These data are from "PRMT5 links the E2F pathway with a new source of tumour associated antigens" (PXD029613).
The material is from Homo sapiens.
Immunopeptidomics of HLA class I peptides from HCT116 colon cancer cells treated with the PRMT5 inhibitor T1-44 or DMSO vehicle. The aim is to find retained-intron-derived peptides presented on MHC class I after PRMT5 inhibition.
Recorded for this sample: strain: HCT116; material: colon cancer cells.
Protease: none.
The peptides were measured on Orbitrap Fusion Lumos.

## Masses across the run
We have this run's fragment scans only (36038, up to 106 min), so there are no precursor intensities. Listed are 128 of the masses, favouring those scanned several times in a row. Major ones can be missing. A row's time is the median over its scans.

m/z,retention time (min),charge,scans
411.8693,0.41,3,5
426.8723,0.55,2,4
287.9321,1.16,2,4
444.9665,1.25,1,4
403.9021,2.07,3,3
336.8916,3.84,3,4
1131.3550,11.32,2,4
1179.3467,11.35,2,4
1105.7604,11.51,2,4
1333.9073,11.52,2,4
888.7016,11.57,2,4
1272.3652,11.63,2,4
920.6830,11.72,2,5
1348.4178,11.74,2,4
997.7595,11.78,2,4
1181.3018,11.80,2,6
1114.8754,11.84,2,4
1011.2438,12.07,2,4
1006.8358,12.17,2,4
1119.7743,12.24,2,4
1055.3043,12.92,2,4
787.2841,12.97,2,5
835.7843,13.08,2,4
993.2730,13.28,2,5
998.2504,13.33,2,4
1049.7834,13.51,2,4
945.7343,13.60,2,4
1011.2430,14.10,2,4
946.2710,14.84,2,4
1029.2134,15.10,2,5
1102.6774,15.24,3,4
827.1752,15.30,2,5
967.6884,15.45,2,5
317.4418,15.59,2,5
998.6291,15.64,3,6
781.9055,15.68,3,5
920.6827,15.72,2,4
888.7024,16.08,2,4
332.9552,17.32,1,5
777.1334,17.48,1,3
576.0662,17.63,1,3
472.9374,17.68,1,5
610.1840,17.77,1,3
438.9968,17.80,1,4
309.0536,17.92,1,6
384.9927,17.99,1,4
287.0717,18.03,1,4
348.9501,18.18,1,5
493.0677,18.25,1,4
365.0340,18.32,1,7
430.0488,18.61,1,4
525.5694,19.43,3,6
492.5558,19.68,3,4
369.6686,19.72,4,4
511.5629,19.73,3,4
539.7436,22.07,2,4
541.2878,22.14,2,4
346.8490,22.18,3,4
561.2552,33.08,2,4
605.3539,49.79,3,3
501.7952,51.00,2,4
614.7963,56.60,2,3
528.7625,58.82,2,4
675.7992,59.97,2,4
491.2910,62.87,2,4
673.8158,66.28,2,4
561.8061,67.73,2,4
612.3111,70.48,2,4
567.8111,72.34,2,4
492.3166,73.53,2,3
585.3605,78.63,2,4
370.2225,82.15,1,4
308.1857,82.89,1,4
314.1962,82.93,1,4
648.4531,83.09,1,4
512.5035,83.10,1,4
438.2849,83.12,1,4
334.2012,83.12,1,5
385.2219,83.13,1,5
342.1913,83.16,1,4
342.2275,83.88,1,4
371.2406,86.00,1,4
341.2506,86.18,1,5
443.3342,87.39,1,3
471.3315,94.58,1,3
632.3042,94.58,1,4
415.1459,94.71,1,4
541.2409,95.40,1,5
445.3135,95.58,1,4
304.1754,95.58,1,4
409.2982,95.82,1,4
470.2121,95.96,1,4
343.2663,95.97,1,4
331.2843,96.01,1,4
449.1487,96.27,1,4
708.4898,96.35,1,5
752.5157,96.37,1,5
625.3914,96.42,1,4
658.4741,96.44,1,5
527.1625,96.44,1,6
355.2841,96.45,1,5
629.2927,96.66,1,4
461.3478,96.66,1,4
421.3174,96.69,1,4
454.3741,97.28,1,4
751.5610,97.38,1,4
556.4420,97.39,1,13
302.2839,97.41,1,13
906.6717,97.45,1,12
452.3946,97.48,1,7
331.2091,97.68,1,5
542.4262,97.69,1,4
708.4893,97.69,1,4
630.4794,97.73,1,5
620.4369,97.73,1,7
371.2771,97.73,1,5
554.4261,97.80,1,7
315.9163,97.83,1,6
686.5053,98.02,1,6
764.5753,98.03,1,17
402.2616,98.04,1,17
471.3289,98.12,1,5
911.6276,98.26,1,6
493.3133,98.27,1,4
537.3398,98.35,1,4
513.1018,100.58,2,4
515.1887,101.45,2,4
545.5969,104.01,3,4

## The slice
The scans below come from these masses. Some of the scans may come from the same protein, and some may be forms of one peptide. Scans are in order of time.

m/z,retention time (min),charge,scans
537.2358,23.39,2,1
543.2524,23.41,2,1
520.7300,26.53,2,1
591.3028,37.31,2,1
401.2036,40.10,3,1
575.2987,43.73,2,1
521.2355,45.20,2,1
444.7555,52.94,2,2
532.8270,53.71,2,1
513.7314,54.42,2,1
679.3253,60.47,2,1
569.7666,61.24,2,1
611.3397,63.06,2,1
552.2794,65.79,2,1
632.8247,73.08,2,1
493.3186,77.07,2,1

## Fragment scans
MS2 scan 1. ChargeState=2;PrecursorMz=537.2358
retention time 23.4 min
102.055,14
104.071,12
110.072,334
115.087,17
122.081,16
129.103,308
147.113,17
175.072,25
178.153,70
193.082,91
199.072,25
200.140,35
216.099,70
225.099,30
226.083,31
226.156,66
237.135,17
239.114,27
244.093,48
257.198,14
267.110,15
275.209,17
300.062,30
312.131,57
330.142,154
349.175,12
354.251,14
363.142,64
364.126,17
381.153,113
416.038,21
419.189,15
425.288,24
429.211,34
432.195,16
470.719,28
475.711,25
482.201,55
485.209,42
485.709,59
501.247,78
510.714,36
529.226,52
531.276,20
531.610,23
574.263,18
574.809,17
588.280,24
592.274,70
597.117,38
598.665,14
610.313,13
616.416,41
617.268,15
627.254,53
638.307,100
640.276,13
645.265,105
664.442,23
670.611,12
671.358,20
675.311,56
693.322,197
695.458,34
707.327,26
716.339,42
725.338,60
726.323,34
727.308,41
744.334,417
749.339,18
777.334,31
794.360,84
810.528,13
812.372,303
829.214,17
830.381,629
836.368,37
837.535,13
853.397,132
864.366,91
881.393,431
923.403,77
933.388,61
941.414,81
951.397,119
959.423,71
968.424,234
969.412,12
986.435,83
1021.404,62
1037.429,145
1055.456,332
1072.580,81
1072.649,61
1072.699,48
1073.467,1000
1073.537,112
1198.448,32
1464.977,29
What it could be:
1. NEHTYVHSS | very strong, 99%
Assignments: 102.055 imm. E, 110.072 imm. H, 175.072 y2-H2O, 193.082 y2, 216.099 a2, 225.099 HS internal, 226.083 b2-H2O, 237.135 VH internal, 239.114 HT internal, 244.093 b2, 267.110 EH internal, 312.131 y3-H2O, 330.142 y3, 363.142 b3-H2O, 364.126 b3-NH3, 381.153 b3, 429.211 y4, 432.195 b7-H2O++, 475.711 b8-H2O++, 482.201 b4, 501.247 HTYV internal, 574.263 y5-H2O, 592.274 y5, 617.268 a5, 627.254 b5-H2O, 645.265 b5, 675.311 y6-H2O, 693.322 y6, 716.339 a6, 726.323 b6-H2O, 727.308 b6-NH3, 744.334 b6, 812.372 y7-H2O, 830.381 y7, 853.397 a7, 864.366 b7-NH3, 881.393 b7, 941.414 y8-H2O, 951.397 b8-NH3, 959.423 y8, 968.424 b8, 1073.467 p

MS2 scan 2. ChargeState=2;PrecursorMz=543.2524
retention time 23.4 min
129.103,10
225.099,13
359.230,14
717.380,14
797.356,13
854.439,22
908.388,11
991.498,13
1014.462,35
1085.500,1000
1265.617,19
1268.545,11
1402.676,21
What it could be:
1. [-17.0265]-QEREDRQAA | weak, 60%
Assignments: 797.356 b6, 908.388 b7-NH3, 1085.500 p

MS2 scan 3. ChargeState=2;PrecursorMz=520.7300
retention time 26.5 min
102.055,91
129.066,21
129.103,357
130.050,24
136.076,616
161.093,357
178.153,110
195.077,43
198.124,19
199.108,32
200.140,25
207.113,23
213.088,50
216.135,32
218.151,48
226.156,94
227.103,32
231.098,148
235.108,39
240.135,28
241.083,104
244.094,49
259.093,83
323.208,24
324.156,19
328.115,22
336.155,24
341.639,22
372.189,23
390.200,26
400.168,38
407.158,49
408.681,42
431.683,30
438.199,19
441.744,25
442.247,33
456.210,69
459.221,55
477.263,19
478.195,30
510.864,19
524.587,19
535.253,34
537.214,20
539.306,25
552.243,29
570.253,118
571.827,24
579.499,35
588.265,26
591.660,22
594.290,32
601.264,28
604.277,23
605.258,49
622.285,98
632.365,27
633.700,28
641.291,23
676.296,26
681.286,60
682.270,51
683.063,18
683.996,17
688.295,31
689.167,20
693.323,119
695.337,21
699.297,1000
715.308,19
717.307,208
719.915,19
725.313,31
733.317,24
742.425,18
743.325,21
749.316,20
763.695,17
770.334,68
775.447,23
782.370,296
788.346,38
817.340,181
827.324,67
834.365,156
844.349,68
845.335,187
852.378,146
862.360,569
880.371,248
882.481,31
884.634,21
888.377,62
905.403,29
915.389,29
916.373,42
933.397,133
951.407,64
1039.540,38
What it could be:
1. EESKNEYAA | very strong, 99%
Assignments: 102.055 a1, 136.076 imm. Y, 161.093 y2, 198.124 SK-H2O internal, 207.113 YA-CO internal, 216.135 SK internal, 231.098 a2, 235.108 YA internal, 241.083 b2-H2O, 244.094 NE internal, 259.093 b2, 324.156 y3, 328.115 b3-H2O, 372.189 KNE internal, 407.158 NEY internal, 431.683 b7-H2O++, 456.210 y8++, 459.221 ESKN internal, 478.195 NEYA internal, 535.253 KNEY internal, 570.253 b5-H2O, 588.265 b5, 695.337 y6, 699.297 b6-H2O, 717.307 b6, 782.370 y7, 852.378 a7, 862.360 b7-H2O, 880.371 b7, 933.397 b8-H2O, 951.407 b8

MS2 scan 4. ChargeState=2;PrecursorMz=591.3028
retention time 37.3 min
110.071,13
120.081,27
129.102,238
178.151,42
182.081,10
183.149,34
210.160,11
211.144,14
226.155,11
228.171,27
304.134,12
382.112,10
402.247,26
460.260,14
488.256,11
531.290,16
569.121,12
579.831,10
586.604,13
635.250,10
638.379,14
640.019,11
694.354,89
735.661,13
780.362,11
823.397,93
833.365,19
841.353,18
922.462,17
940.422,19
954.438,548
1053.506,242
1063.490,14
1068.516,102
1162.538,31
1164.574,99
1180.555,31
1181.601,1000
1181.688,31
What it could be:
1. KVMEYENRI | very strong, 99%
Assignments: 210.160 b2-H2O, 211.144 b2-NH3, 228.171 b2, 402.247 y3, 460.260 a4, 488.256 b4, 531.290 y4, 694.354 y5, 780.362 b6, 823.397 y6, 954.438 y7, 1053.506 y8, 1181.601 p

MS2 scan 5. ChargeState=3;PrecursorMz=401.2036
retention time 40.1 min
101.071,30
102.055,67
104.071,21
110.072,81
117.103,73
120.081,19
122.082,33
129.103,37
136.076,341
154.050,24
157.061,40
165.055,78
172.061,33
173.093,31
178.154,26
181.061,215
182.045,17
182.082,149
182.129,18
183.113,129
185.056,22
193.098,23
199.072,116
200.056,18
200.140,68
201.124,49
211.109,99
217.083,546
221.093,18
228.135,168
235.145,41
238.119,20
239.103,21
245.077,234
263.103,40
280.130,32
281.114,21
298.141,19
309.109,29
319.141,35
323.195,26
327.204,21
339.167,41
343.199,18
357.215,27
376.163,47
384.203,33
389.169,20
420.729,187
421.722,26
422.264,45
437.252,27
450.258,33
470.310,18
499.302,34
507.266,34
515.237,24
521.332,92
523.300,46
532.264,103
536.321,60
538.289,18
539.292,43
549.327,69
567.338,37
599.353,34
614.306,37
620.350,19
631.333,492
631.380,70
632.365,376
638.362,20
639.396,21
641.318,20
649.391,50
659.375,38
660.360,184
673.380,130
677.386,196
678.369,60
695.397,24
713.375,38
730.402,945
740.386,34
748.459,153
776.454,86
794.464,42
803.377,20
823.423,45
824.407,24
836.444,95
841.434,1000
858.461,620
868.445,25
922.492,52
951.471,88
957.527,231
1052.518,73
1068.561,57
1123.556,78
What it could be:
1. DEVQVVRGHY | very strong, 99%
Assignments: 101.071 imm. Q, 102.055 imm. E, 110.072 imm. H, 136.076 imm. Y, 182.082 y1, 200.140 VQ-CO internal, 217.083 a2, 228.135 VQ internal, 245.077 b2, 319.141 y2, 327.204 VQV internal, 376.163 y3, 450.258 VRGH internal, 515.237 y4-NH3, 532.264 y4, 614.306 y5-NH3, 631.333 y5, 713.375 y6-NH3, 730.402 y6, 841.434 y7-NH3, 858.461 y7, 957.527 y8, 1068.561 y9-H2O

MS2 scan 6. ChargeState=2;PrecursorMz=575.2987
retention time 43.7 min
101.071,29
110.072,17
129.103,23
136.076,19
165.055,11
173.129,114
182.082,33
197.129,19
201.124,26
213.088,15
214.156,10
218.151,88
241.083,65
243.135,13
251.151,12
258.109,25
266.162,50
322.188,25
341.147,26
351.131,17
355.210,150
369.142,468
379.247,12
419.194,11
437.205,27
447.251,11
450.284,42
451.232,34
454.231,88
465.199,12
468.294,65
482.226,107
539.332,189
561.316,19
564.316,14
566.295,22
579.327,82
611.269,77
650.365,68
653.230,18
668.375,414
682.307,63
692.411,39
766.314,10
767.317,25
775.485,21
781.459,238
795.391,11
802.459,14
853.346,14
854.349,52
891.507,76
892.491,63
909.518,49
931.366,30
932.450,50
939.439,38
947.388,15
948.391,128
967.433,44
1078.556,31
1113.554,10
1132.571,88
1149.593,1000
What it could be:
1. [-17.0265]-QEQIEAIHKA | very strong, 99%
Assignments: 101.071 imm. Q, 110.072 imm. H, 201.124 y2-NH3, 213.088 a2, 218.151 y2, 241.083 b2, 243.135 IE internal, 251.151 IH internal, 258.109 EQ internal, 266.162 HK internal, 322.188 AIH internal, 341.147 a3, 351.131 b3-H2O, 355.210 y3, 369.142 b3, 379.247 IHK internal, 450.284 y4-H2O, 451.232 EAIH internal, 454.231 a4, 465.199 b4-NH3, 468.294 y4, 482.226 b4, 539.332 y5, 566.295 p-H2O++, 611.269 b5, 650.365 y6-H2O, 668.375 y6, 682.307 b6, 781.459 y7, 795.391 b7, 891.507 y8-H2O, 892.491 y8-NH3, 909.518 y8, 932.450 b8, 1149.593 p

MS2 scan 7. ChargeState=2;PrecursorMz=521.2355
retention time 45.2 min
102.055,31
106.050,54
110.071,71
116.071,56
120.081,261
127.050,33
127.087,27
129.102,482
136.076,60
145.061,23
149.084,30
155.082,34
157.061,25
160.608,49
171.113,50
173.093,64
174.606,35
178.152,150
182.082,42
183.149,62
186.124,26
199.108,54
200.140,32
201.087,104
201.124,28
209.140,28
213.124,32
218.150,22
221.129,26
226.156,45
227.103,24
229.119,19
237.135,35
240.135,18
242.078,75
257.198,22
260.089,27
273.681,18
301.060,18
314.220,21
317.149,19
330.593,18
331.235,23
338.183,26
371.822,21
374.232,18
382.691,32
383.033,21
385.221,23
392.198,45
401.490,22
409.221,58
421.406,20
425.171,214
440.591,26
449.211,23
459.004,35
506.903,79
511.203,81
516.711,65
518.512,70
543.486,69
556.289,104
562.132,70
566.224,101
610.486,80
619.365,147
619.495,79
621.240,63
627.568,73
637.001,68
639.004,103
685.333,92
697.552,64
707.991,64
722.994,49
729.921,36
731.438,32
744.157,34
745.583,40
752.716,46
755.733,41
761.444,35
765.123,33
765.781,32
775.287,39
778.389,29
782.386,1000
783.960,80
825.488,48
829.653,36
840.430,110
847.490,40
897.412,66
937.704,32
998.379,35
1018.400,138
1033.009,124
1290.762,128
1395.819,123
What it could be:
1. GSDPEFARY | very strong, 99%
Assignments: 102.055 imm. E, 120.081 imm. F, 127.050 b2-H2O, 136.076 imm. Y, 145.061 b2, 182.082 y1, 242.078 b3-H2O, 260.089 b3, 338.183 y2, 382.691 y6-H2O++, 392.198 y3-NH3, 409.221 y3, 449.211 y7++, 556.289 y4, 685.333 y5, 782.386 y6, 897.412 y7

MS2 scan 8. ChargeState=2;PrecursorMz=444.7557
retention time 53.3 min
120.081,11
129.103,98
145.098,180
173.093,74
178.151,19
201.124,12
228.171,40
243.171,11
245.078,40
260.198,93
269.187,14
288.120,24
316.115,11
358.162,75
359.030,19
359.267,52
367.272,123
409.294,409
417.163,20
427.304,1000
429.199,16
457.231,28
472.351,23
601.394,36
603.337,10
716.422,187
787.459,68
What it could be:
1. TADEIVKL | very strong, 99%
Assignments: 145.098 a2, 173.093 b2, 243.171 y2-NH3, 260.198 y2, 288.120 b3, 316.115 ADE internal, 358.162 DEI internal, 359.267 y3, 417.163 b4, 429.199 ADEI internal, 457.231 DEIV internal, 472.351 y4, 601.394 y5, 716.422 y6, 787.459 y7

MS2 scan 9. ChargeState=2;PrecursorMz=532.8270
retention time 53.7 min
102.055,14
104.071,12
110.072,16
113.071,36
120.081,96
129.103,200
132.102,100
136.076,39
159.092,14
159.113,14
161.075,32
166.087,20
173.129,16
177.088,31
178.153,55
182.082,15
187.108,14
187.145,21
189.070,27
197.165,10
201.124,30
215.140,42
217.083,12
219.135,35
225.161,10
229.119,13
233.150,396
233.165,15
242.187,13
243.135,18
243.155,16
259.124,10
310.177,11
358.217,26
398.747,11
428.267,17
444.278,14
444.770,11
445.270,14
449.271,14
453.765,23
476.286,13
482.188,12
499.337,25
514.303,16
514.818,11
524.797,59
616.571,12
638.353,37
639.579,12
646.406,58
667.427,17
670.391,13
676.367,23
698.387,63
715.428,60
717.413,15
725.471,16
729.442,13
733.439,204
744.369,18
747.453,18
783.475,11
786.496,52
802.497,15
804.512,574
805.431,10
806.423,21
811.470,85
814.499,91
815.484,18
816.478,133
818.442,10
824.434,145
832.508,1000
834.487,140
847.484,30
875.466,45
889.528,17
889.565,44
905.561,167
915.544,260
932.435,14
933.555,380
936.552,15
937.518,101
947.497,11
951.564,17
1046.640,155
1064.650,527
What it could be:
1. KRLTFSVTL | very strong, 98%
Assignments: 120.081 imm. F, 132.102 y1, 159.113 SV-CO internal, 173.129 VT-CO internal, 187.108 SV internal, 201.124 VT internal, 215.140 y2-H2O, 233.150 y2, 358.217 b6-H2O++, 499.337 b4, 646.406 b5, 715.428 b6-H2O, 733.439 b6, 804.512 a7, 814.499 b7-H2O, 815.484 b7-NH3, 832.508 b7, 905.561 a8, 915.544 b8-H2O, 933.555 b8, 936.552 y8, 1064.650 p
Likely interfering peptide: KLWKSGFSL (2+, m/z 533.31): 219.135 y2, 242.187 b2, 428.267 b3, 638.353 y6, 824.434 y7, 847.484 b7, 937.518 y8

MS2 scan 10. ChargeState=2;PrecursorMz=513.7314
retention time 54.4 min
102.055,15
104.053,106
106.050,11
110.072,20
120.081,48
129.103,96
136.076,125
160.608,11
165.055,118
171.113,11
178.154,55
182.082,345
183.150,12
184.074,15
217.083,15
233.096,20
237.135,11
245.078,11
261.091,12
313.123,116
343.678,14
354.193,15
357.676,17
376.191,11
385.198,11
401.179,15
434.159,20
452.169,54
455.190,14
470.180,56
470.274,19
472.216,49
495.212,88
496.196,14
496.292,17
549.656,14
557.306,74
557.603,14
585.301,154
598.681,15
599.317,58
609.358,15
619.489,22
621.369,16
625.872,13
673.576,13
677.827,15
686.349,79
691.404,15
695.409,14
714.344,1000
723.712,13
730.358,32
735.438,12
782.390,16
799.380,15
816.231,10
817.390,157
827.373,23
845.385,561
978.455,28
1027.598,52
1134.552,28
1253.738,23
What it could be:
1. DERAIEMY | very strong, 99%
Assignments: 102.055 imm. E, 104.053 imm. M, 136.076 imm. Y, 182.082 y1, 217.083 a2, 233.096 EM-CO internal, 245.078 b2, 261.091 EM internal, 313.123 y2, 357.676 b6++, 401.179 b3, 455.190 b4-NH3, 470.274 ERAI internal, 472.216 b4, 557.306 a5, 585.301 b5, 686.349 a6, 714.344 b6, 782.390 y6, 817.390 a7, 827.373 b7-H2O, 845.385 b7

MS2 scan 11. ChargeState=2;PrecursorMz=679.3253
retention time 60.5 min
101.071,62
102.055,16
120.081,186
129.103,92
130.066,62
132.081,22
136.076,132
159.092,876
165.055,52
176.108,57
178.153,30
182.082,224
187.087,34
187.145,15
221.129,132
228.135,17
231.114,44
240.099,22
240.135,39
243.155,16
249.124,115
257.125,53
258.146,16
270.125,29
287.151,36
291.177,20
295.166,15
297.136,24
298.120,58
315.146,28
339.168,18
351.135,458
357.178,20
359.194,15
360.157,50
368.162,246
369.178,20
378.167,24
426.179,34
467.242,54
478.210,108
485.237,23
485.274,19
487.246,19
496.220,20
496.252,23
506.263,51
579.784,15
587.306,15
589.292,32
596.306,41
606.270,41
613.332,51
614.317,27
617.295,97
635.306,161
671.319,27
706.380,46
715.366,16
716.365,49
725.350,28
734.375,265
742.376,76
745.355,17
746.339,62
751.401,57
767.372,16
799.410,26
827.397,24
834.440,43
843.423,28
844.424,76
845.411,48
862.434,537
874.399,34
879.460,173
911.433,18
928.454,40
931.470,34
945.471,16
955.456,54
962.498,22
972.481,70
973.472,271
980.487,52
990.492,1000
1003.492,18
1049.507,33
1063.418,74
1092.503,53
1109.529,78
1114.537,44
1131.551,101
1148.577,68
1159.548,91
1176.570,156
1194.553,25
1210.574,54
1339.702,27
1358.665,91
What it could be:
1. FTEKEVQQWY | very strong, 99%
Assignments: 101.071 imm. Q, 102.055 imm. E, 120.081 imm. F, 136.076 imm. Y, 159.092 imm. W, 182.082 y1, 221.129 a2, 228.135 VQ internal, 231.114 b2-H2O, 240.135 EK-H2O internal, 249.124 b2, 257.125 QQ internal, 258.146 EK internal, 287.151 QW-CO internal, 315.146 QW internal, 339.168 EVQ-H2O internal, 357.178 EVQ internal, 359.194 TEK internal, 360.157 b3-H2O, 368.162 y2, 378.167 b3, 478.210 y3-H2O, 485.237 EVQQ internal, 485.274 KEVQ internal, 496.220 y3, 506.263 b4, 579.784 b9-H2O++, 606.270 y4-H2O, 617.295 b5-H2O, 635.306 b5, 706.380 a6, 716.365 b6-H2O, 734.375 b6, 834.440 a7, 844.424 b7-H2O, 845.411 b7-NH3, 862.434 b7, 962.498 a8, 972.481 b8-H2O, 973.472 b8-NH3, 980.487 y7, 990.492 b8, 1092.503 y8-NH3, 1109.529 y8, 1148.577 a9, 1159.548 b9-NH3, 1176.570 b9, 1210.574 y9

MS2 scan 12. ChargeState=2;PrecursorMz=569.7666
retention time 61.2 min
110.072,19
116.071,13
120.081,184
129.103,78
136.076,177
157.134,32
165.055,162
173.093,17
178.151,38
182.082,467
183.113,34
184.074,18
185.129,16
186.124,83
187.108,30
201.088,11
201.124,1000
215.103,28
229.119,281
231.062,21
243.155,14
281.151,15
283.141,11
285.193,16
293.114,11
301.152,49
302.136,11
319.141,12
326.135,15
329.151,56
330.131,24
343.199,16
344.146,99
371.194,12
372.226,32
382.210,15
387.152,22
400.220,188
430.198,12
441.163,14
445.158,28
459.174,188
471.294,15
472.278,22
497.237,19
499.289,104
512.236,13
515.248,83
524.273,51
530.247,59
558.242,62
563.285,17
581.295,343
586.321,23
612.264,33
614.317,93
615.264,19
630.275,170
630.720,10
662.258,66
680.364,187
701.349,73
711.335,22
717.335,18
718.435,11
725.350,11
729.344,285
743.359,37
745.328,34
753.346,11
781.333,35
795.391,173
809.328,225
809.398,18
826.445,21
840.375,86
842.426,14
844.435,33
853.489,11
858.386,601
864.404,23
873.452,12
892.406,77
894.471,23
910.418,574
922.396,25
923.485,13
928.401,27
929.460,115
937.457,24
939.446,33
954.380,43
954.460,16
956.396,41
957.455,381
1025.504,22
What it could be:
1. DLDDVGKDVY | very strong, 99%
Assignments: 136.076 imm. Y, 182.082 y1, 186.124 GK internal, 187.108 DV-CO internal, 201.124 a2, 215.103 DV internal, 229.119 b2, 231.062 DD internal, 281.151 y2, 285.193 VGK internal, 301.152 GKD internal, 326.135 b3-H2O, 330.131 DDV internal, 343.199 KDV internal, 344.146 b3, 387.152 DDVG internal, 400.220 DVGK internal, 441.163 b4-H2O, 459.174 b4, 524.273 y4, 530.247 a5, 558.242 b5, 563.285 y5-H2O, 581.295 y5, 615.264 b6, 680.364 y6, 725.350 b7-H2O, 743.359 b7, 795.391 y7, 840.375 b8-H2O, 858.386 b8, 892.406 y8-H2O, 910.418 y8, 929.460 a9, 939.446 b9-H2O, 957.455 b9

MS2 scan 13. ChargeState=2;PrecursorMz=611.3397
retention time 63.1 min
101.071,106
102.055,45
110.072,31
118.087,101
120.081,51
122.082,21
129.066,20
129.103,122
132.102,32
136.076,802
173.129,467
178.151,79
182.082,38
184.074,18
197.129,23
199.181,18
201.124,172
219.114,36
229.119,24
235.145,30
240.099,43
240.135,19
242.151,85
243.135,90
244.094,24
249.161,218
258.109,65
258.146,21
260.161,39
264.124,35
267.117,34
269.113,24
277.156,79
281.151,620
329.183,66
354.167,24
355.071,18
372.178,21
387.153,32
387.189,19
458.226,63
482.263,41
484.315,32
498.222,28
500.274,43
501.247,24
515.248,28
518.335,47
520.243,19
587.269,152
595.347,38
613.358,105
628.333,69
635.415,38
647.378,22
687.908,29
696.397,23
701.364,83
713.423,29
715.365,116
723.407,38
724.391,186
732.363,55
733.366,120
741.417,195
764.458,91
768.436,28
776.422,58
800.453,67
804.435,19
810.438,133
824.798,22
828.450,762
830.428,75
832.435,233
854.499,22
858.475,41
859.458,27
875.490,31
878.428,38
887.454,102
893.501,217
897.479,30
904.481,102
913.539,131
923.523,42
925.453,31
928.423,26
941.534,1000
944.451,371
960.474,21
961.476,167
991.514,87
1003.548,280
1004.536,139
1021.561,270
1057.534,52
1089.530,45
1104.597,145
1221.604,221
What it could be:
1. SLQEEKLIYV | very strong, 99%
Assignments: 101.071 imm. Q, 102.055 imm. E, 118.087 y1, 136.076 imm. Y, 173.129 a2, 201.124 b2, 240.099 QE-H2O internal, 240.135 EK-H2O internal, 242.151 LQ internal, 258.109 QE internal, 258.146 EK internal, 281.151 y2, 329.183 b3, 387.153 QEE internal, 387.189 EEK internal, 458.226 b4, 484.315 EKLI internal, 500.274 EEKL internal, 515.248 QEEK internal, 518.335 KLIY internal, 587.269 b5, 635.415 y5, 715.365 b6, 764.458 y6, 800.453 a7, 810.438 b7-H2O, 828.450 b7, 875.490 y7-H2O, 893.501 y7, 913.539 a8, 923.523 b8-H2O, 941.534 b8, 1003.548 y8-H2O, 1004.536 y8-NH3, 1021.561 y8, 1104.597 b9
Likely interfering peptide: YLDQISRYY (2+, m/z 610.80): 182.082 y1, 277.156 b2, 501.247 y3, 520.243 b4, 701.364 y5, 944.451 y7, 1057.534 y8

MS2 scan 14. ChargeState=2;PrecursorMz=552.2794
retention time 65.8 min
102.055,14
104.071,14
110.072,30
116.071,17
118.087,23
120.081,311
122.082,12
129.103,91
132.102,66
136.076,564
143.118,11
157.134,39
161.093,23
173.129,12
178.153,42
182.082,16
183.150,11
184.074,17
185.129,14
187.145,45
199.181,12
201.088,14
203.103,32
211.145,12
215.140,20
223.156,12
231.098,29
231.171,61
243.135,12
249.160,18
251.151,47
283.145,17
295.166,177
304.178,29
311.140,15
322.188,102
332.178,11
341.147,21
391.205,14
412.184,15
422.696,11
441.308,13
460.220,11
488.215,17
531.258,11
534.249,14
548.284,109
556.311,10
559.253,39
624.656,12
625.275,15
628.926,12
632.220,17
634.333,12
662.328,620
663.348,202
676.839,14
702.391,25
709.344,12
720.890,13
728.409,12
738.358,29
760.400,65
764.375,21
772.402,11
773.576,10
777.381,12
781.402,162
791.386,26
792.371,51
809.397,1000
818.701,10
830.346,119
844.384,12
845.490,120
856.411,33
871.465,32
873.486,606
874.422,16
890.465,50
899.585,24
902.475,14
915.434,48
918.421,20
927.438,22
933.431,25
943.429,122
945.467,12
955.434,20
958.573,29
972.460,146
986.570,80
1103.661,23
What it could be:
1. HLAPENFYI | very strong, 99%
Assignments: 102.055 imm. E, 110.072 imm. H, 120.081 imm. F, 132.102 y1, 136.076 imm. Y, 157.134 LA-CO internal, 185.129 LA internal, 223.156 a2, 251.151 b2, 283.145 FY-CO internal, 295.166 y2, 304.178 b3-H2O, 311.140 FY internal, 322.188 b3, 341.147 PEN internal, 412.184 APEN internal, 488.215 PENF internal, 548.284 b5, 634.333 a6, 662.328 b6, 781.402 a7, 791.386 b7-H2O, 792.371 b7-NH3, 809.397 b7, 955.434 b8-NH3, 972.460 b8
Likely interfering peptide: RLYTEPLLV (2+, m/z 552.33): 118.087 y1, 231.171 y2, 441.308 y4, 663.348 b5, 760.400 b6, 873.486 b7, 986.570 b8

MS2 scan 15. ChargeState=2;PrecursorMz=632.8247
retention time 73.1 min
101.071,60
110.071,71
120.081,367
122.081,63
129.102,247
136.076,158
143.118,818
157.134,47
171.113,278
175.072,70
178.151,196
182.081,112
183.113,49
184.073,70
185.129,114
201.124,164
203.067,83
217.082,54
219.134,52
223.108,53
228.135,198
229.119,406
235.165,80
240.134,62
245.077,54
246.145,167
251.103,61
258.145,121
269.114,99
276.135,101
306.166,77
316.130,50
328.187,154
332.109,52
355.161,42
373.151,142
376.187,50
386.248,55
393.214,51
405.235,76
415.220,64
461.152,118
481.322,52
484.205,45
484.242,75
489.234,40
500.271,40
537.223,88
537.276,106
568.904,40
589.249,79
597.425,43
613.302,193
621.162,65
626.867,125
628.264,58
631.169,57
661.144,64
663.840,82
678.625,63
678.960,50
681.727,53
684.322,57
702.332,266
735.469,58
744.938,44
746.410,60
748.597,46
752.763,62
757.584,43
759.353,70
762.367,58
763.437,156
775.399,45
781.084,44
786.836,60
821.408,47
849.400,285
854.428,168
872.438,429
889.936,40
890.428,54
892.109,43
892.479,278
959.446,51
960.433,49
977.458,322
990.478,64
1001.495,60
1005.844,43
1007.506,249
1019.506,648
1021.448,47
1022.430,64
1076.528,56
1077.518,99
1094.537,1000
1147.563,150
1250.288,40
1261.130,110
What it could be:
1. GLSDEEKLFQV | very strong, 99%
Assignments: 101.071 imm. Q, 120.081 imm. F, 143.118 a2, 171.113 b2, 175.072 SD-CO internal, 183.113 LS-H2O internal, 201.124 LS internal, 203.067 SD internal, 217.082 DE-CO internal, 228.135 y2-H2O, 229.119 y2-NH3, 240.134 b3-H2O, 245.077 DE internal, 246.145 y2, 258.145 b3, 276.135 FQ internal, 332.109 SDE internal, 355.161 b4-H2O, 376.187 y3-NH3, 393.214 y3, 461.152 SDEE internal, 484.205 b5-H2O, 500.271 EEKL internal, 746.410 y6-NH3, 759.353 b7, 763.437 y6, 854.428 b8-H2O, 872.438 b8, 892.479 y7, 990.478 y8-NH3, 1001.495 b9-H2O, 1007.506 y8, 1019.506 b9, 1076.528 y9-H2O, 1077.518 y9-NH3, 1094.537 y9, 1147.563 b10

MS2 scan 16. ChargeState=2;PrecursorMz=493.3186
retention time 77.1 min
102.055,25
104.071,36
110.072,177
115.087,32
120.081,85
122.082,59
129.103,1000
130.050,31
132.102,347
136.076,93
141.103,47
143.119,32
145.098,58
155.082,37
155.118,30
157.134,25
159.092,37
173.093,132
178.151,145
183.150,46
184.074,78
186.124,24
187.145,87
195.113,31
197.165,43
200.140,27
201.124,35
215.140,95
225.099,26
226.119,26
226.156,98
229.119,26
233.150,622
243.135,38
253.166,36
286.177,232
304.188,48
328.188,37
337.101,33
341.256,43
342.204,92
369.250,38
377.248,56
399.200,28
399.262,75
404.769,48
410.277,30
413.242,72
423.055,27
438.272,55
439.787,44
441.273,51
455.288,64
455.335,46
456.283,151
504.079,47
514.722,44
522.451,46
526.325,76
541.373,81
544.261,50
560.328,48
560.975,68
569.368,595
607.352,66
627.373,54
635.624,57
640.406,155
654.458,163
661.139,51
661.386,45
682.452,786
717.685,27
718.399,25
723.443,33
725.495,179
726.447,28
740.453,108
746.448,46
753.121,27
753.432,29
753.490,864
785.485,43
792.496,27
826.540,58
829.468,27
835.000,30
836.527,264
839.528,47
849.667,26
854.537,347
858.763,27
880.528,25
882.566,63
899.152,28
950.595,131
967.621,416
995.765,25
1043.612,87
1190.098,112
What it could be:
1. KVLDIIATI | very strong, 99%
Assignments: 132.102 y1, 145.098 AT-CO internal, 155.082 AT-H2O internal, 173.093 AT internal, 201.124 LD-CO internal, 215.140 y2-H2O, 229.119 LD internal, 233.150 y2, 286.177 y3-H2O, 304.188 y3, 328.188 VLD internal, 341.256 b3, 342.204 LDI internal, 377.248 b7++, 399.262 y4-H2O, 413.242 DIIA internal, 438.272 b4-H2O, 441.273 VLDI internal, 455.288 LDII internal, 456.283 b4, 541.373 a5, 569.368 b5, 627.373 y6-H2O, 654.458 a6, 682.452 b6, 725.495 a7, 740.453 y7-H2O, 753.490 b7, 826.540 a8, 836.527 b8-H2O, 839.528 y8-H2O, 854.537 b8

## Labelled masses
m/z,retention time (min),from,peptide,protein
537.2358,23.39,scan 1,NEHTYVHSS,AARS1
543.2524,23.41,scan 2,[-17.0265]-QEREDRQAA (uncertain),"TNFAIP2, if the peptide is right"
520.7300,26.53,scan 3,EESKNEYAA,TRIP10
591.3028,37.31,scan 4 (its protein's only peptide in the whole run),KVMEYENRI,MICU1 (rests on one peptide)
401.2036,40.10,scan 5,DEVQVVRGHY,RPL26 (or a close relative)
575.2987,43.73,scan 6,[-17.0265]-QEQIEAIHKA,SF3A1
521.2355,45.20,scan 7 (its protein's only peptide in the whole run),GSDPEFARY,GARRE1 (rests on one peptide)
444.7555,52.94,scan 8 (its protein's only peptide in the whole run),TADEIVKL,TKFC (rests on one peptide)
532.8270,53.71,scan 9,KRLTFSVTL,ITGA2
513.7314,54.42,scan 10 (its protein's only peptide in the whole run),DERAIEMY,PDCL3 (rests on one peptide)
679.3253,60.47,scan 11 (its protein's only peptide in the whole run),FTEKEVQQWY,NCS1 (rests on one peptide)
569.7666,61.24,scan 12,DLDDVGKDVY,AARS1
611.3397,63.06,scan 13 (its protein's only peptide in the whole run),SLQEEKLIYV,HYCC1 (rests on one peptide)
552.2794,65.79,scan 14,HLAPENFYI,HEXB
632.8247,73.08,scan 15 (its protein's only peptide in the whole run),GLSDEEKLFQV,TMCO3 (rests on one peptide)
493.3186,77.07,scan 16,KVLDIIATI,HEXB

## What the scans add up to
- Scans 1 and 12: 2 peptides of Alanine--tRNA ligase, cytoplasmic (AARS1, P49588). These scans cover residues 21-29 and 84-93 of its 968 residues.
- Scans 14 and 16: 2 peptides of Beta-hexosaminidase subunit beta (HEXB, P07686). These scans cover residues 71-79 and 390-398 of its 556 residues.